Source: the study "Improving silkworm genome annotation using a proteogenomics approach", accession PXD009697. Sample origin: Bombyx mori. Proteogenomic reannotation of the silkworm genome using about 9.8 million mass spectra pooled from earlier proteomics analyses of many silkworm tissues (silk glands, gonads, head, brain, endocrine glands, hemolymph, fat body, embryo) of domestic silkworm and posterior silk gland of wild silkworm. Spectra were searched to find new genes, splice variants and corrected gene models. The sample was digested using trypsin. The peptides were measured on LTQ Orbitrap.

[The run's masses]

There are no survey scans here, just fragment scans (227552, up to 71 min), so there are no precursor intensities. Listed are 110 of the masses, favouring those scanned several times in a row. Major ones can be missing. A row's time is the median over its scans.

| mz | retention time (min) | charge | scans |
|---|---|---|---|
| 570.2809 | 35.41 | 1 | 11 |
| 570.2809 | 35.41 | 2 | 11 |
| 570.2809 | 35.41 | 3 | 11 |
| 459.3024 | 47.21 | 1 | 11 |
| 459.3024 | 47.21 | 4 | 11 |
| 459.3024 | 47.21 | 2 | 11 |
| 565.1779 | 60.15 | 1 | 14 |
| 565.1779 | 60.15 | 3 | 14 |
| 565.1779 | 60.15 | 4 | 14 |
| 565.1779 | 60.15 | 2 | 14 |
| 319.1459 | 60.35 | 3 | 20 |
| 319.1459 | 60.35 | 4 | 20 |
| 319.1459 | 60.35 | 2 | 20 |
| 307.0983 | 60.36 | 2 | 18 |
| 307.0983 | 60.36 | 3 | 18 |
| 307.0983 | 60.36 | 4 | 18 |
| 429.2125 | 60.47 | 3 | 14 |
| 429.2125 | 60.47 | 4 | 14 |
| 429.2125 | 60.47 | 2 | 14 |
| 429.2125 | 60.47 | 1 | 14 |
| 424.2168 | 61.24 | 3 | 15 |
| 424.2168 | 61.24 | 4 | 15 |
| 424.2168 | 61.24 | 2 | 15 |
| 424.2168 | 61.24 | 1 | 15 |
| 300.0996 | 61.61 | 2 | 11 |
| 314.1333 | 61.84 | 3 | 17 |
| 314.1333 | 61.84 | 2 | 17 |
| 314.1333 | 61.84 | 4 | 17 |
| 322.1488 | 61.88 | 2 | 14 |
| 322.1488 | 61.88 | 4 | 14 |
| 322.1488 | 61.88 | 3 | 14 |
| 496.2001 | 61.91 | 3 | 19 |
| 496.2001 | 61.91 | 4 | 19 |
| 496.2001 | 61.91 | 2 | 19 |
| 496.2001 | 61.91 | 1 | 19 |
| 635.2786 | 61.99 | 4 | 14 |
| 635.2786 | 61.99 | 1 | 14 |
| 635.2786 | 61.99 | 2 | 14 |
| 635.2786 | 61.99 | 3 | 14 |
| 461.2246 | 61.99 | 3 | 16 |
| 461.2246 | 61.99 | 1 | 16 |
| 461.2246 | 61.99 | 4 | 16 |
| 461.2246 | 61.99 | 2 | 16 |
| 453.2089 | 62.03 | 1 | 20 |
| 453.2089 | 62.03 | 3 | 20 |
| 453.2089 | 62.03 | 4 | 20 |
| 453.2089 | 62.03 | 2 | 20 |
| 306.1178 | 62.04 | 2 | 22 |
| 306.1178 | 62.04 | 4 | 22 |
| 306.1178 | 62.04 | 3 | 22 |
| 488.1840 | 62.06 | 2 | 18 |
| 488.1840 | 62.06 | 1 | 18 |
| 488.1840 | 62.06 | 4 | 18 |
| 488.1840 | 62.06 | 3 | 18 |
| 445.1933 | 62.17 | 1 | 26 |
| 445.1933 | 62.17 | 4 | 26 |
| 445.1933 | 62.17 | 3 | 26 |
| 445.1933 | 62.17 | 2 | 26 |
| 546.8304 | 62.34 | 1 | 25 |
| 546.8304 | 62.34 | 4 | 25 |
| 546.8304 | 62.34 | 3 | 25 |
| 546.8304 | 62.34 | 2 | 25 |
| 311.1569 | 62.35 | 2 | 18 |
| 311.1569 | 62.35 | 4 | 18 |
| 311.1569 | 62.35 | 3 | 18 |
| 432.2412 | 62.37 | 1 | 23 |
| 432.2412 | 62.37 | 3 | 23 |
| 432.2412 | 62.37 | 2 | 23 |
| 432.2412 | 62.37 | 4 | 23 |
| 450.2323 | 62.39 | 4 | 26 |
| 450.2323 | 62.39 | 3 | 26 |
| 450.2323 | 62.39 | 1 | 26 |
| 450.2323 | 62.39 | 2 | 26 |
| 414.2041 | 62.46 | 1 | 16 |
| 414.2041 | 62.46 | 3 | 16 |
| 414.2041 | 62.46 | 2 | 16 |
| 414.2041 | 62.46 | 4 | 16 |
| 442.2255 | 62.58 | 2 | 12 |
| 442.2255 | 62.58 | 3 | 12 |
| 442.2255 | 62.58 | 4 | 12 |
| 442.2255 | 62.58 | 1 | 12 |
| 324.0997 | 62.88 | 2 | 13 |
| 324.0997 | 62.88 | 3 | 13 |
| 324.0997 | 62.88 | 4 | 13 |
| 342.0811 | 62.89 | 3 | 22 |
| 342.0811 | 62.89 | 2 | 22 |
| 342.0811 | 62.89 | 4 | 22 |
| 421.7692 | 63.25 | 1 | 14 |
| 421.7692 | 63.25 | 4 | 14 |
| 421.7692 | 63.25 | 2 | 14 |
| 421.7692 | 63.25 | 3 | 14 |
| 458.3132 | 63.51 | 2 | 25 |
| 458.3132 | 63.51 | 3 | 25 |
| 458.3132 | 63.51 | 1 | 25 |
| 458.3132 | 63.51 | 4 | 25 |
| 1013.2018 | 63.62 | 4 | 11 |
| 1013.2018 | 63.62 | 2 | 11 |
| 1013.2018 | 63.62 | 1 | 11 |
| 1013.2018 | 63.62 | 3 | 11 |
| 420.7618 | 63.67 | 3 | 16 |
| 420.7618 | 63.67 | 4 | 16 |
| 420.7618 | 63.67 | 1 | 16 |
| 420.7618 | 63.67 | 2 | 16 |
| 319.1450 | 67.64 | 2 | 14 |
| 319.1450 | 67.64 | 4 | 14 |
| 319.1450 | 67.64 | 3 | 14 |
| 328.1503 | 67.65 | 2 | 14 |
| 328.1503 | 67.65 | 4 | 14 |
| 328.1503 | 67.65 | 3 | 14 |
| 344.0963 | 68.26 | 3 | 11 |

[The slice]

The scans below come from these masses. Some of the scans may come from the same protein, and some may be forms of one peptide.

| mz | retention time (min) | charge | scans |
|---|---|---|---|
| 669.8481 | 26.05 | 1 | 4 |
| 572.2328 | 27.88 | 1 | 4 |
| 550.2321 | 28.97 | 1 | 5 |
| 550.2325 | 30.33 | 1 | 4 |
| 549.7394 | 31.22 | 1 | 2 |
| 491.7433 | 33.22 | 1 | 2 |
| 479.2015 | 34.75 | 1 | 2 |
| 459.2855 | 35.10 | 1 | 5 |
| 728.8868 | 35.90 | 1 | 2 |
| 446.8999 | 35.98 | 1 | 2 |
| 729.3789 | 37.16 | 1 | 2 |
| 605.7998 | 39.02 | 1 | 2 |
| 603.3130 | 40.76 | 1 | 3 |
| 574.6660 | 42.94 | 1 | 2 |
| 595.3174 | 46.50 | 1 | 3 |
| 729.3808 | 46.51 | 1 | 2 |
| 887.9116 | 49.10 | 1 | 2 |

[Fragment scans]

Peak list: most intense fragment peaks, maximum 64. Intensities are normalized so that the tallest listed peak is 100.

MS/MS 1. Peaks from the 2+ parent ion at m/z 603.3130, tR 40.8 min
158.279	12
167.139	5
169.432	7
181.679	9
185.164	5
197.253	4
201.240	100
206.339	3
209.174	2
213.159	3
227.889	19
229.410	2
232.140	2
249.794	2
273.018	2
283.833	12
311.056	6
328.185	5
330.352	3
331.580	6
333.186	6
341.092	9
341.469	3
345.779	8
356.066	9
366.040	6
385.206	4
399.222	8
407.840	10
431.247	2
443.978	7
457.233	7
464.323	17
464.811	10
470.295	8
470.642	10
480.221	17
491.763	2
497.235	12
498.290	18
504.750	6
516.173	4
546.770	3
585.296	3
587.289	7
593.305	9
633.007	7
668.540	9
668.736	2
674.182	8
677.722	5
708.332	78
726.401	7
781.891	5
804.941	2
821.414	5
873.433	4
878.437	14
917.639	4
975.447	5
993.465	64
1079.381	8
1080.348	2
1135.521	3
Assigned peaks: {"a2": 185.16, "b2": 213.16, "y2": 232.14, "b3": 328.19, "y3": 333.19, "b4": 385.21, "internal-GIDI": 399.22, "a5": 470.30, "y4": 480.22, "y9++": 497.24, "b5": 498.29, "y10++": 546.77, "y5": 593.31, "y6": 708.33, "b7": 726.40, "y7": 821.41, "b8": 873.43, "y8": 878.44, "y9-H2O": 975.45, "y9": 993.47}
Match: IVDGIDIM[Oxidation]TGR (99%)

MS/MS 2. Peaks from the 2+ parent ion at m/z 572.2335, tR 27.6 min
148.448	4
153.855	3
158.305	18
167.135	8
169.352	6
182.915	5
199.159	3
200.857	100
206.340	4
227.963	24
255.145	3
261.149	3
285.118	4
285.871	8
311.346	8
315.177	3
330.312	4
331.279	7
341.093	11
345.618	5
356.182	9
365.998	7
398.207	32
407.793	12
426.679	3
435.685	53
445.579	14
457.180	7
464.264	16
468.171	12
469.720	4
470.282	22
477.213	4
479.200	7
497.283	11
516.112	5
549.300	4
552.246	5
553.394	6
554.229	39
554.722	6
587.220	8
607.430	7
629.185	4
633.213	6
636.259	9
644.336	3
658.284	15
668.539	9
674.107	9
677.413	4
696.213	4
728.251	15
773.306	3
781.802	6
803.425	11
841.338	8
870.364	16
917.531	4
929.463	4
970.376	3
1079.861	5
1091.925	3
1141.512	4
Assigned peaks: {"y2": 285.12, "y7-H2O++": 426.68, "y7++": 435.69, "b5-H2O": 468.17, "y8++": 479.20, "b6-H2O": 629.19, "y5": 658.28, "b7-H2O": 728.25, "y6": 773.31, "b8-H2O": 841.34, "y7": 870.36, "b9-H2O": 970.38}
Match: EGSPDC[+58.0055]VLEH (90%)

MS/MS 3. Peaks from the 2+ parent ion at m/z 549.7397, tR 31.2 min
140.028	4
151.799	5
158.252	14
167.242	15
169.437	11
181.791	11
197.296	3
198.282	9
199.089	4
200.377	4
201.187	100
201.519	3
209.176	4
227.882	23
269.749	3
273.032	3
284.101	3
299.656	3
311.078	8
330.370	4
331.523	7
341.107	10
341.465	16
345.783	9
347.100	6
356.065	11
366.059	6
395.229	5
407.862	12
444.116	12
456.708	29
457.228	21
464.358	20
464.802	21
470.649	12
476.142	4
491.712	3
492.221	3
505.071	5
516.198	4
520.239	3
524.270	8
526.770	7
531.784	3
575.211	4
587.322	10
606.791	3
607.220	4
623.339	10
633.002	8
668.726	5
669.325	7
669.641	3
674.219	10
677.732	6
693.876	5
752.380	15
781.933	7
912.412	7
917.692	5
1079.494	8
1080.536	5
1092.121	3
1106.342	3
Assigned peaks: {"b3": 347.10, "y3": 395.23, "b4": 476.14, "y4": 524.27, "b5": 575.21, "y5": 623.34, "y6": 752.38}
Match: NAC[+58.0055]EVQ[+0.9840]TFK (35%)

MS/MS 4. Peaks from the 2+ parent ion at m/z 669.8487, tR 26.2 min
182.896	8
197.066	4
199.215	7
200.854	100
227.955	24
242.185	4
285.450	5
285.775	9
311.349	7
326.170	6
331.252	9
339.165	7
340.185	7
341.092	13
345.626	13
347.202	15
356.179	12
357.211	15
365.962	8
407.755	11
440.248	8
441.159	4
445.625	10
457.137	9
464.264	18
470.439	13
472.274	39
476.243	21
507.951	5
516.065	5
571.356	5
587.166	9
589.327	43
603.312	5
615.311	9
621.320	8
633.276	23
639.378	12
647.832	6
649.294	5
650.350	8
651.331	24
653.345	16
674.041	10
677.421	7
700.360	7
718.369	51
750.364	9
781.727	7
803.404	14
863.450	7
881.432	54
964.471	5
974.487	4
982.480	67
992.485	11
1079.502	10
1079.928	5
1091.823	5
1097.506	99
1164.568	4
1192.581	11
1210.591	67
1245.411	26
Assigned peaks: {"b2": 242.19, "b3-NH3": 340.19, "y3": 347.20, "b3": 357.21, "b4-H2O": 440.25, "y4": 476.24, "y5": 589.33, "b5-H2O": 603.31, "b5": 621.32, "y6-H2O": 700.36, "y6": 718.37, "b6": 750.36, "b7": 863.45, "y7": 881.43, "y8-H2O": 964.47, "b8-H2O": 974.49, "y8": 982.48, "b8": 992.49, "y9-H2O": 1079.50, "y9": 1097.51, "b10": 1164.57, "y10-H2O": 1192.58, "y10": 1210.59}
Match: KLDTYEIETAR (99%)

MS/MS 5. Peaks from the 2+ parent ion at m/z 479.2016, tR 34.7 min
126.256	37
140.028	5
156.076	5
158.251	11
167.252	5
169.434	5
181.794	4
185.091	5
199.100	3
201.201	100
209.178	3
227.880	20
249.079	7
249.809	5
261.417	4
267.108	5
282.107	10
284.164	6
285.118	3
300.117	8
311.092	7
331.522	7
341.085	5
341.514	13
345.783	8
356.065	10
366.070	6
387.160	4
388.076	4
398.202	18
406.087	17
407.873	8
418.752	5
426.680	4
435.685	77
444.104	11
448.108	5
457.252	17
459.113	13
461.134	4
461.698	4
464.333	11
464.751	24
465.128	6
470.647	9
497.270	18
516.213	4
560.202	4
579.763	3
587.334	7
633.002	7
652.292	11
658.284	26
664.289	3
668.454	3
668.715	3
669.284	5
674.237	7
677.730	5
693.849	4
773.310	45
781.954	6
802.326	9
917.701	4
Relative to scan 2, the neutral mass is about 186.06 Da lighter. The peaks in common include scan 2's y2, y5, y6 and y7++.
Assigned peaks: {"y1": 156.08, "b2": 185.09, "y2-H2O": 267.11, "b3-H2O": 282.11, "y2": 285.12, "b3": 300.12, "y6++": 387.16, "y3": 398.20, "y7-H2O++": 426.68, "y7++": 435.69, "b4": 461.13, "y4": 497.27, "b5": 560.20, "y5": 658.28, "y6": 773.31, "b7": 802.33}
Match: SPDC[+58.0055]VLEH (90%)

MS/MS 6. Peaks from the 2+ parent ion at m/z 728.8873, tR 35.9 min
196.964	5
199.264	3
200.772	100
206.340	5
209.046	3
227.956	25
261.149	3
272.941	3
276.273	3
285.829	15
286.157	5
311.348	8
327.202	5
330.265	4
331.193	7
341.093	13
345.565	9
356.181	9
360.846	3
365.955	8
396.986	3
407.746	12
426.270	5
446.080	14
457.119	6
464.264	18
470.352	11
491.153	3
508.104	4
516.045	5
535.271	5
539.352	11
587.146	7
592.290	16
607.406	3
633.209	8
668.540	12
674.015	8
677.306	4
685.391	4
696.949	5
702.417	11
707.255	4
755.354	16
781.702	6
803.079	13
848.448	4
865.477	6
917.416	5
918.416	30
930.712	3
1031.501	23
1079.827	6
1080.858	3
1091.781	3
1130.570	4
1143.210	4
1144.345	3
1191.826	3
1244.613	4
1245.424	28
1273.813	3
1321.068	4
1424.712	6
Assigned peaks: {"b3": 327.20, "b4": 426.27, "y5": 535.27, "b5": 539.35, "y6": 592.29, "b6-NH3": 685.39, "b6": 702.42, "y7": 755.35, "b7-NH3": 848.45, "b7": 865.48, "y8": 918.42, "y9": 1031.50, "y10": 1130.57, "y11": 1244.61}
Match: IVNVLYYGSDSVK (99%)

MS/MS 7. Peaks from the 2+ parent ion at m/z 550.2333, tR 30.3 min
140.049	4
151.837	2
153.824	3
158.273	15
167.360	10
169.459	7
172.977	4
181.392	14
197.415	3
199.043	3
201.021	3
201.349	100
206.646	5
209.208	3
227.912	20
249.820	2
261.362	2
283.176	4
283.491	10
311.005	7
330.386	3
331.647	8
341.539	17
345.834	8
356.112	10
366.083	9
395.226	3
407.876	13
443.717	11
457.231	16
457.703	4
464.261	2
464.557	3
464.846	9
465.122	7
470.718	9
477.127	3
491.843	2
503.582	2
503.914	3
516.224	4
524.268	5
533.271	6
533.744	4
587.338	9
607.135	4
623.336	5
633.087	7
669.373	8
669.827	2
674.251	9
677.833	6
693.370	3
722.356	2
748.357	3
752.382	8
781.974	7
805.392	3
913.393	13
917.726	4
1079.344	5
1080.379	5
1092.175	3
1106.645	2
Assigned peaks: {"y3": 395.23, "b4": 477.13, "y4": 524.27, "y5": 623.34, "y6": 752.38, "y7": 913.39}
Match: N[+0.9840]AC[+58.0055]EVQ[+0.9840]TFK (80%)

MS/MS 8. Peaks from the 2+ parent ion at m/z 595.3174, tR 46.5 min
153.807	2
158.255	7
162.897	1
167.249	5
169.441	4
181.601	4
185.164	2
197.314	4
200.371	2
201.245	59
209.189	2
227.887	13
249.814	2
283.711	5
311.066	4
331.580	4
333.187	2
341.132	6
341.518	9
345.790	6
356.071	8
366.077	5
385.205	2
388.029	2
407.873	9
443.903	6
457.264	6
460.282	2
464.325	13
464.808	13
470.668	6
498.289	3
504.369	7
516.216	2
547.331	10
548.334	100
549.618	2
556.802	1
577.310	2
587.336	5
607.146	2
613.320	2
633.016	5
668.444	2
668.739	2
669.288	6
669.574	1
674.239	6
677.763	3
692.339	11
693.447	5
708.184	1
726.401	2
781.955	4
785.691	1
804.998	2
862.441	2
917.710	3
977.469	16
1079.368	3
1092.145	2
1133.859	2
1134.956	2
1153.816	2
Compared with scan 1, this peptide measures about 15.99 Da lighter. Shared peaks include scan 1's b4, b5, b7 and y3. Shifted by that mass: scan 1's y5 to 577.31, y6 to 692.34, y8 to 862.44, y9 to 977.47.
Assigned peaks: {"a2": 185.16, "y3": 333.19, "b4": 385.21, "b5": 498.29, "y5": 577.31, "b6": 613.32, "y6": 692.34, "b7": 726.40, "y8": 862.44, "y9": 977.47}
Match: IVDGIDIMTGR (90%)

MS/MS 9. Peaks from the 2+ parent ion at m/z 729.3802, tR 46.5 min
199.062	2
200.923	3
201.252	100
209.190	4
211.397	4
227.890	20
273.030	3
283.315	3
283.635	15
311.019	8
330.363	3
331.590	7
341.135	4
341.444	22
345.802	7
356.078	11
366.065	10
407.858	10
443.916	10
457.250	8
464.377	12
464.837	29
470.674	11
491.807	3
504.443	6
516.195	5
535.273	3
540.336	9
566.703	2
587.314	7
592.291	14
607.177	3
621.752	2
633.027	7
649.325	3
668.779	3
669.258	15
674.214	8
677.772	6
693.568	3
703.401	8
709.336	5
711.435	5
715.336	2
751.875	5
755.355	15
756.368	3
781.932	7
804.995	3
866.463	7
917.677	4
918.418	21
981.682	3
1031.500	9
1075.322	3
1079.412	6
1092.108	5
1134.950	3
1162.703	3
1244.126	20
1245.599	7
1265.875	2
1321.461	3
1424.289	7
Against scan 6, the neutral mass is about 0.99 Da heavier. The peaks in common include that scan's y5, y6, y7, y8 and y9. Shifted by that mass: scan 6's b5 to 540.34, b6 to 703.40, b7 to 866.46, y11 to 1245.60.
Assigned peaks: {"y5": 535.27, "b5": 540.34, "y6": 592.29, "b6": 703.40, "y7": 755.36, "b7": 866.46, "y8": 918.42, "y9": 1031.50, "y11": 1245.60}
Match: IVN[Deamidated]VLYYGSDSVK (98%)

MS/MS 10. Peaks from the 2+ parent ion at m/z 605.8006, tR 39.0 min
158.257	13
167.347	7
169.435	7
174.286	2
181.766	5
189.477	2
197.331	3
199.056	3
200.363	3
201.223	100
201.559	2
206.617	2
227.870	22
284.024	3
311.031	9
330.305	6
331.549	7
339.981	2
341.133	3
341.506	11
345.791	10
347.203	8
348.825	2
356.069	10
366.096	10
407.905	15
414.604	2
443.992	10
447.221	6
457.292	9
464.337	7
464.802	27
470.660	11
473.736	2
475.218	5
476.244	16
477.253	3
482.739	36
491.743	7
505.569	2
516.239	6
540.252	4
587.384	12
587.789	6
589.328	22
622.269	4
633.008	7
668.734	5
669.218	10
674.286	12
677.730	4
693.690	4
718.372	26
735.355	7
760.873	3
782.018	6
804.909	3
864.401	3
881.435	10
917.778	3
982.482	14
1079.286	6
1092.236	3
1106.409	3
Compared with scan 4, this peptide measures about 128.10 Da lighter. Shared peaks include scan 4's y3, y4, y5, y6, y7 and y8. Shifted by that mass: that scan's b6 to 622.27 (b5 here), b7 to 735.36 (b6 here), b8 to 864.40 (b7 here).
Assigned peaks: {"y3": 347.20, "b4-H2O": 475.22, "y4": 476.24, "y8-H2O++": 482.74, "y8++": 491.74, "y9-H2O++": 540.25, "y5": 589.33, "b5": 622.27, "y6": 718.37, "b6": 735.36, "b7": 864.40, "y7": 881.44, "y8": 982.48}
Match: LDTYEIETAR (99%)

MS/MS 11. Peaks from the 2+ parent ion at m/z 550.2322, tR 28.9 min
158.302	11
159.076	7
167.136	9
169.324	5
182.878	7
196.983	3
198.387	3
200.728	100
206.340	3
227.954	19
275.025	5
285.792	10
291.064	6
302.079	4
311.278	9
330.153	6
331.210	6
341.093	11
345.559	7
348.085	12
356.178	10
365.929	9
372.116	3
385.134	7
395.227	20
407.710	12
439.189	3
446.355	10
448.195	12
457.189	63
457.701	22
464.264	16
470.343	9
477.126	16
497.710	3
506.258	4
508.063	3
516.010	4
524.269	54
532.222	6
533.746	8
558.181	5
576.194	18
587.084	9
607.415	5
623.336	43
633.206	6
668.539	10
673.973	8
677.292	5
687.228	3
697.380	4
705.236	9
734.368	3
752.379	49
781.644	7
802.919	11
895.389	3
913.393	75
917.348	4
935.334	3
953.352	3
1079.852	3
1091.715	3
Assigned peaks: {"a2": 159.08, "internal-C[+58.0055]E": 291.06, "b3": 348.09, "y3": 395.23, "y7-H2O++": 448.20, "b4": 477.13, "y4-H2O": 506.26, "y4": 524.27, "b5-H2O": 558.18, "b5": 576.19, "y5": 623.34, "b6-H2O": 687.23, "b6": 705.24, "y6-H2O": 734.37, "y6": 752.38, "y7-H2O": 895.39, "y7": 913.39, "b8-H2O": 935.33, "b8": 953.35}
Match: N[+0.9840]AC[+58.0055]EVQ[+0.9840]TFK (90%)

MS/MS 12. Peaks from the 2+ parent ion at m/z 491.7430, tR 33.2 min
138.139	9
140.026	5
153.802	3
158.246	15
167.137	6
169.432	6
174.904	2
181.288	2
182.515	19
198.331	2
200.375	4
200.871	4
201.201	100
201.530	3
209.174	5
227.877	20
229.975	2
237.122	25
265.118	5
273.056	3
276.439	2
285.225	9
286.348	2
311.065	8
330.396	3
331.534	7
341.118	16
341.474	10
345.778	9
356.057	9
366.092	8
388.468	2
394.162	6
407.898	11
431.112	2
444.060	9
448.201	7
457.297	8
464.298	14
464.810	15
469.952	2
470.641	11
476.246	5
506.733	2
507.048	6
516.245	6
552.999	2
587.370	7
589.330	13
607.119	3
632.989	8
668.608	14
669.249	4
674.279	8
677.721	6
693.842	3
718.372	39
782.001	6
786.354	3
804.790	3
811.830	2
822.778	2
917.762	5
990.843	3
Assigned peaks: {"a2": 237.12, "b2": 265.12, "b3": 394.16, "y4": 476.25, "y5": 589.33, "y6": 718.37}
Match: TYEIETAR (45%)

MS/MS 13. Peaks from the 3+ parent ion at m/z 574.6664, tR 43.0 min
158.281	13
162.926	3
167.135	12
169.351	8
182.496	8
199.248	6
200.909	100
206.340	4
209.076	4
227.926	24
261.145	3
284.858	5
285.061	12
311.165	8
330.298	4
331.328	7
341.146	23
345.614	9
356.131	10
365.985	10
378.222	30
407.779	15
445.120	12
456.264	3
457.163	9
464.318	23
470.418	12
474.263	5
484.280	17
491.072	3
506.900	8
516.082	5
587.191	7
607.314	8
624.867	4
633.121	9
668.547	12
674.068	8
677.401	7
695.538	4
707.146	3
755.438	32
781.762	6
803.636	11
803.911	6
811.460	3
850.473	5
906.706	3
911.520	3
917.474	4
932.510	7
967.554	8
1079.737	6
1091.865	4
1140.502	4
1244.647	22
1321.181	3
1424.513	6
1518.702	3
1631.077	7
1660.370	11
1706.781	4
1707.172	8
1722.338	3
Assigned peaks: {"y7++": 378.22, "y9++": 456.26, "y4": 474.26, "y7": 755.44, "b10": 811.46, "b11-H2O": 850.47, "y9": 911.52, "b12": 967.55}
Match: AALAAAVAATGVPALVQ[Deamidated]AR (40%)

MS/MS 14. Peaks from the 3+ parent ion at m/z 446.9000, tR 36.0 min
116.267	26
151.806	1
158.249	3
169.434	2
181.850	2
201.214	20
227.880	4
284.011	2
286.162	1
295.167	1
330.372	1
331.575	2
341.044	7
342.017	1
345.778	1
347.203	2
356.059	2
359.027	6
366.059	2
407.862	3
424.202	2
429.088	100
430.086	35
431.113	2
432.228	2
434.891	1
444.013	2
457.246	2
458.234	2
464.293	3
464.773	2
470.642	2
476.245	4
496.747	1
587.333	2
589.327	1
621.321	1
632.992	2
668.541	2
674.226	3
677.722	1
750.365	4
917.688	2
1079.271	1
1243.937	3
The same neutral mass as scan 4, at another charge, but 10 min later. Recurring here: that scan's b5, b6, y3, y4 and y5.
Assigned peaks: {"y5-H2O++": 286.16, "y5++": 295.17, "y3": 347.20, "b7++": 432.23, "y4-H2O": 458.23, "y4": 476.25, "b8++": 496.75, "y5": 589.33, "b5": 621.32, "b6": 750.37}
Match: KLDTYEIETAR (90%)

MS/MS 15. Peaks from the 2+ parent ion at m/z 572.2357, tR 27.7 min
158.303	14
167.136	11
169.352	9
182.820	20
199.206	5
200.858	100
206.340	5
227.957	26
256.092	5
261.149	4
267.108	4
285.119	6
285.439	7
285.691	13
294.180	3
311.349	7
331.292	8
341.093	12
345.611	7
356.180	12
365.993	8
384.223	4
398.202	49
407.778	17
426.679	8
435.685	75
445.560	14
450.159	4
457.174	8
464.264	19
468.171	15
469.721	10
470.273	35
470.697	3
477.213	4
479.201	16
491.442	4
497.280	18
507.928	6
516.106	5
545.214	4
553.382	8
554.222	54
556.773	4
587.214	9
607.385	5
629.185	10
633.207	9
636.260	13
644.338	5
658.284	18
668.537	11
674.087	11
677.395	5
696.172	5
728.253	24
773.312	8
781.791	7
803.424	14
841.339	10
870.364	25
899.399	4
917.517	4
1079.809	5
The same precursor as scan 2 and at about the same time. The peaks in common include scan 2's y2, y5, y6, y7, y7++ and y8++.
Assigned peaks: {"b3-H2O": 256.09, "y2-H2O": 267.11, "y2": 285.12, "y3": 398.20, "y7-H2O++": 426.68, "y7++": 435.69, "b5-H2O": 468.17, "y8++": 479.20, "b6-H2O": 629.19, "y5": 658.28, "b7-H2O": 728.25, "y6": 773.31, "b8-H2O": 841.34, "y7": 870.36}
Match: EGSPDC[+58.0055]VLEH (90%)

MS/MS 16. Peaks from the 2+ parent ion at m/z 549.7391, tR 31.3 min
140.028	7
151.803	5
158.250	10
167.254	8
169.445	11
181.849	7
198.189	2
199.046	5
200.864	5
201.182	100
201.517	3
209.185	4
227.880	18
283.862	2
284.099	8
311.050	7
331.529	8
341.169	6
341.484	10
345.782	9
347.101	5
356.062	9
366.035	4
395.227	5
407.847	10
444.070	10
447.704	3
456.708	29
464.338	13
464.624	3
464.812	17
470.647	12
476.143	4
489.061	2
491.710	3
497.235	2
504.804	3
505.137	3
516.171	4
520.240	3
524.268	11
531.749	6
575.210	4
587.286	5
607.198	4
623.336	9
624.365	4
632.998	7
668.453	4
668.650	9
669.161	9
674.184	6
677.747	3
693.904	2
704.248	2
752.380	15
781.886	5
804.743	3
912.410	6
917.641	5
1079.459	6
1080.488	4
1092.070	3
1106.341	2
Assigned peaks: {"b3": 347.10, "y3": 395.23, "b4": 476.14, "y4": 524.27, "b5": 575.21, "y5": 623.34, "b6": 704.25, "y6": 752.38}
Match: NAC[+58.0055]EVQ[+0.9840]TFK (25%)

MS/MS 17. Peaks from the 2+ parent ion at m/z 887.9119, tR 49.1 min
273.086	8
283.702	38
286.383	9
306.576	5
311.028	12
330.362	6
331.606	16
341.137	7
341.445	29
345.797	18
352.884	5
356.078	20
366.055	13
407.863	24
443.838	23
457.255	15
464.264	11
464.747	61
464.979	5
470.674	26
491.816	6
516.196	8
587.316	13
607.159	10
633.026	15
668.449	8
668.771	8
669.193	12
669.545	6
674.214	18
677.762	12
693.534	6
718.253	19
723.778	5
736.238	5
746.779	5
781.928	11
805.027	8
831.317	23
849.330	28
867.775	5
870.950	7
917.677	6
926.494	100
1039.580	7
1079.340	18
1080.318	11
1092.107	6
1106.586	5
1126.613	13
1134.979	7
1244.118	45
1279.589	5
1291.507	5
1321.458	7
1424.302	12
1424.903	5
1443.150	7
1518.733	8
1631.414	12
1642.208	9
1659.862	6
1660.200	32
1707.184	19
Assigned peaks: {"b7": 736.24, "b8-H2O": 831.32, "b8": 849.33, "y8": 926.49, "y9": 1039.58, "y10": 1126.61, "b12": 1291.51}
Match: N[+0.9840]GC[+58.0055]SN[+0.9840]LSLPSEEPVIR (65%)

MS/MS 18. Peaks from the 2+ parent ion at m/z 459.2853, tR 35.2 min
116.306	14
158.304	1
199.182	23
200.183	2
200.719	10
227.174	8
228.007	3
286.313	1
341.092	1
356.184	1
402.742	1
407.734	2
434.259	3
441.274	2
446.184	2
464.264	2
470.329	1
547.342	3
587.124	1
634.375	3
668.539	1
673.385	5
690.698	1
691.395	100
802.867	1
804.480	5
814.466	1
Assigned peaks: {"a2": 199.18, "a2 M+1": 200.18, "b2": 227.17, "y8++": 402.74, "y4": 434.26, "y5": 547.34, "y6": 634.38, "y7-H2O": 673.39, "y7": 691.40, "y8": 804.48}
Match: LLGSLSTVK (99%)

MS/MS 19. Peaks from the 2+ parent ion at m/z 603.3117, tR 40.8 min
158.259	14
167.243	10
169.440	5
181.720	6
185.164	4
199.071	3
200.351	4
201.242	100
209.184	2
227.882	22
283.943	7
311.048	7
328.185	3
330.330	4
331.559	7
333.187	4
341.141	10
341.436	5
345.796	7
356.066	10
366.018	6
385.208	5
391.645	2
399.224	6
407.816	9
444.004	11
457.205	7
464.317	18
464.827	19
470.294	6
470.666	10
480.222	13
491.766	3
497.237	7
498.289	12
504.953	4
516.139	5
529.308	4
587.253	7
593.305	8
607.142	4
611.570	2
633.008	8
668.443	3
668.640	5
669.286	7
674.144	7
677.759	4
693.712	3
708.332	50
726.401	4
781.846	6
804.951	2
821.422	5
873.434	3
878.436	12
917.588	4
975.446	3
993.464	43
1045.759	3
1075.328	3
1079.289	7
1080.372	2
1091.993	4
The same precursor as scan 1 and at about the same time. Recurring here: scan 1's y3, y4, y5, y6, y7, y8, y9 and y9++.
Assigned peaks: {"a2": 185.16, "b3": 328.19, "y3": 333.19, "b4": 385.21, "internal-GIDI": 399.22, "a5": 470.29, "y4": 480.22, "y9++": 497.24, "b5": 498.29, "y5-CH4SO": 529.31, "y5": 593.31, "y6": 708.33, "b7": 726.40, "y7": 821.42, "b8": 873.43, "y8": 878.44, "y9-H2O": 975.45, "y9": 993.46}
Match: IVDGIDIM[Oxidation]TGR (99%)

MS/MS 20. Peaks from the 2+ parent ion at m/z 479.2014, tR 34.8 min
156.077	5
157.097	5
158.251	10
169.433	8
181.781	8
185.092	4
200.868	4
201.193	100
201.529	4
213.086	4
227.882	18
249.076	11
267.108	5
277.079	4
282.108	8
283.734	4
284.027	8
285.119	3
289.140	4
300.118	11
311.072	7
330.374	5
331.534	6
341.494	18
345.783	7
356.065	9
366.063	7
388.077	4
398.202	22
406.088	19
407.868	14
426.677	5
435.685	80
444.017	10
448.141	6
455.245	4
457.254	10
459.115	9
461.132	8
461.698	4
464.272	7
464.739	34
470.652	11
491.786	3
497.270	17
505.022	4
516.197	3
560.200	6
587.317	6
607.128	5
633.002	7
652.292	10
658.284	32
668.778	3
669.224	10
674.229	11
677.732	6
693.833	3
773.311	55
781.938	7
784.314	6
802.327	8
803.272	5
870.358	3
Same precursor as scan 5 and at about the same time. Recurring here: scan 5's b7, y1, y2, y3, y4, y5, y6 and y7++.
Assigned peaks: {"y1": 156.08, "a2": 157.10, "b2": 185.09, "y2-H2O": 267.11, "b3-H2O": 282.11, "y2": 285.12, "b3": 300.12, "y3": 398.20, "y7-H2O++": 426.68, "y7++": 435.69, "b4": 461.13, "y4": 497.27, "b5": 560.20, "y5": 658.28, "y6": 773.31, "b7-H2O": 784.31, "b7": 802.33, "y7": 870.36}
Match: SPDC[+58.0055]VLEH (90%)

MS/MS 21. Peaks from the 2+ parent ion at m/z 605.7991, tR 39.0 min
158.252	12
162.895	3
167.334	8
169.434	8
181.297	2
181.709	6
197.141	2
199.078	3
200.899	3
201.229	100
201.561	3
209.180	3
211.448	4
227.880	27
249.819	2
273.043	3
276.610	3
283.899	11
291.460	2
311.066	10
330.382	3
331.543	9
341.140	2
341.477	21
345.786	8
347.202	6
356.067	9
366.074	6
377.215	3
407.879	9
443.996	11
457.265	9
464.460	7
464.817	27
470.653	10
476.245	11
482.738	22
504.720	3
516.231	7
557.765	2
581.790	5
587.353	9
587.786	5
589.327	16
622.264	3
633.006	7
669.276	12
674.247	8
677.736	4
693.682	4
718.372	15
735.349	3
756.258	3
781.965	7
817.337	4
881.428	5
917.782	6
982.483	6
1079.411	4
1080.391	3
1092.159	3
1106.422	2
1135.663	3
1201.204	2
Same precursor as scan 10 and at about the same time. Shared peaks include that scan's b5, b6, y3, y4, y5, y6, y7 and y8.
Assigned peaks: {"y3": 347.20, "y4": 476.25, "y8-H2O++": 482.74, "y5": 589.33, "b5": 622.26, "y6": 718.37, "b6": 735.35, "y7": 881.43, "y8": 982.48}
Match: LDTYEIETAR (99%)

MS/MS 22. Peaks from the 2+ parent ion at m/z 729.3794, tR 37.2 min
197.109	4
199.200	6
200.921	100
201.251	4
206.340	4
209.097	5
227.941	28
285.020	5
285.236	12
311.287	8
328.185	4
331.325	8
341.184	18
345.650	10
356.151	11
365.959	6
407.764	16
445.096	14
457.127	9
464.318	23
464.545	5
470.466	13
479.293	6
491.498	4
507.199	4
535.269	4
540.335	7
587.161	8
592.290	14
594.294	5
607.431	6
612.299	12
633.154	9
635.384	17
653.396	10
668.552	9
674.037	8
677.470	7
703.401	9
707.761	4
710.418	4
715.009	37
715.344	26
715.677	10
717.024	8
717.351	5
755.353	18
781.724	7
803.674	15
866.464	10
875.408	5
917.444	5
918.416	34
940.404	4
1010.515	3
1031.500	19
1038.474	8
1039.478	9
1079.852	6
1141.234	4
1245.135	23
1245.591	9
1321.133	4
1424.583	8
The same precursor as scan 9, but 9 min earlier. Recurring here: that scan's b6, b7, y5, y6, y7, y8, y9 and y11.
Assigned peaks: {"b3": 328.19, "y5": 535.27, "b5": 540.34, "y6": 592.29, "b6": 703.40, "y7": 755.35, "b7": 866.46, "y8": 918.42, "b9": 1010.52, "y9": 1031.50, "y11": 1245.59}
Match: IVN[Deamidated]VLYYGSDSVK (99%)

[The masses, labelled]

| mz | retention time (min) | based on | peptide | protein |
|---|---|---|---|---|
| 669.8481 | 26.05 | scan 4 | KLDTYEIETAR | Uncharacterized protein (A0A8R2M8Z2) |
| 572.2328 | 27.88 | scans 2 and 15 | EGSPDC[+58.0055]VLEH | Uncharacterized protein (A0A8R2M8Z2) |
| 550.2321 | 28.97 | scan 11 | N[+0.9840]AC[+58.0055]EVQ[+0.9840]TFK | Uncharacterized protein (A0A8R2M8Z2) |
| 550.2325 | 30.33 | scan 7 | N[+0.9840]AC[+58.0055]EVQ[+0.9840]TFK (uncertain) | Uncharacterized protein (A0A8R2M8Z2), if the peptide is right |
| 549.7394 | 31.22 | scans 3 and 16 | NAC[+58.0055]EVQ[+0.9840]TFK (only a guess) | Uncharacterized protein (A0A8R2M8Z2), if the peptide is right |
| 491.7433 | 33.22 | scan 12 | TYEIETAR (only a guess) | Uncharacterized protein (A0A8R2M8Z2), if the peptide is right |
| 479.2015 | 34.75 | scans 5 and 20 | SPDC[+58.0055]VLEH | Uncharacterized protein (A0A8R2M8Z2) |
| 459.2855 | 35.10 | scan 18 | LLGSLSTVK | Uncharacterized protein (A0A8R2M8Z2) |
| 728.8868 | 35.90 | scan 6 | IVNVLYYGSDSVK | Uncharacterized protein (A0A8R2M8Z2) |
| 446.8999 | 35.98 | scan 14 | KLDTYEIETAR | Uncharacterized protein (A0A8R2M8Z2) |
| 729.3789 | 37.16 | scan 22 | IVN[Deamidated]VLYYGSDSVK | Uncharacterized protein (A0A8R2M8Z2) |
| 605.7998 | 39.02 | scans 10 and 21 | LDTYEIETAR | Uncharacterized protein (A0A8R2M8Z2) |
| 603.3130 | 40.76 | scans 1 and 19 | IVDGIDIM[Oxidation]TGR | Uncharacterized protein (A0A8R2M8Z2) |
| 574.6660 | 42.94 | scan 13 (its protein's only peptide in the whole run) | AALAAAVAATGVPALVQ[Deamidated]AR (only a guess) | Large ribosomal subunit protein uL4 C-terminal domain-containing protein (A0A8R2C6L3), if the peptide is right (rests on one peptide) |
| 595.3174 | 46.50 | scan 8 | IVDGIDIMTGR | Uncharacterized protein (A0A8R2M8Z2) |
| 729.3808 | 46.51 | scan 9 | IVN[Deamidated]VLYYGSDSVK | Uncharacterized protein (A0A8R2M8Z2) |
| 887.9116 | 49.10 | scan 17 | N[+0.9840]GC[+58.0055]SN[+0.9840]LSLPSEEPVIR (uncertain) | Uncharacterized protein (A0A8R2M8Z2), if the peptide is right |

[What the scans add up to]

- Scans 1, 2, 4, 5, 6, 8, 9, 10, 11, 14, 15, 18, 19, 20, 21 and 22: 8 peptides of Uncharacterized protein (A0A8R2M8Z2). These scans cover residues 62-81, 107-119, 159-167 and 169-189 of its 189 residues. Scans 3, 7, 12, 16 and 17 may belong here too.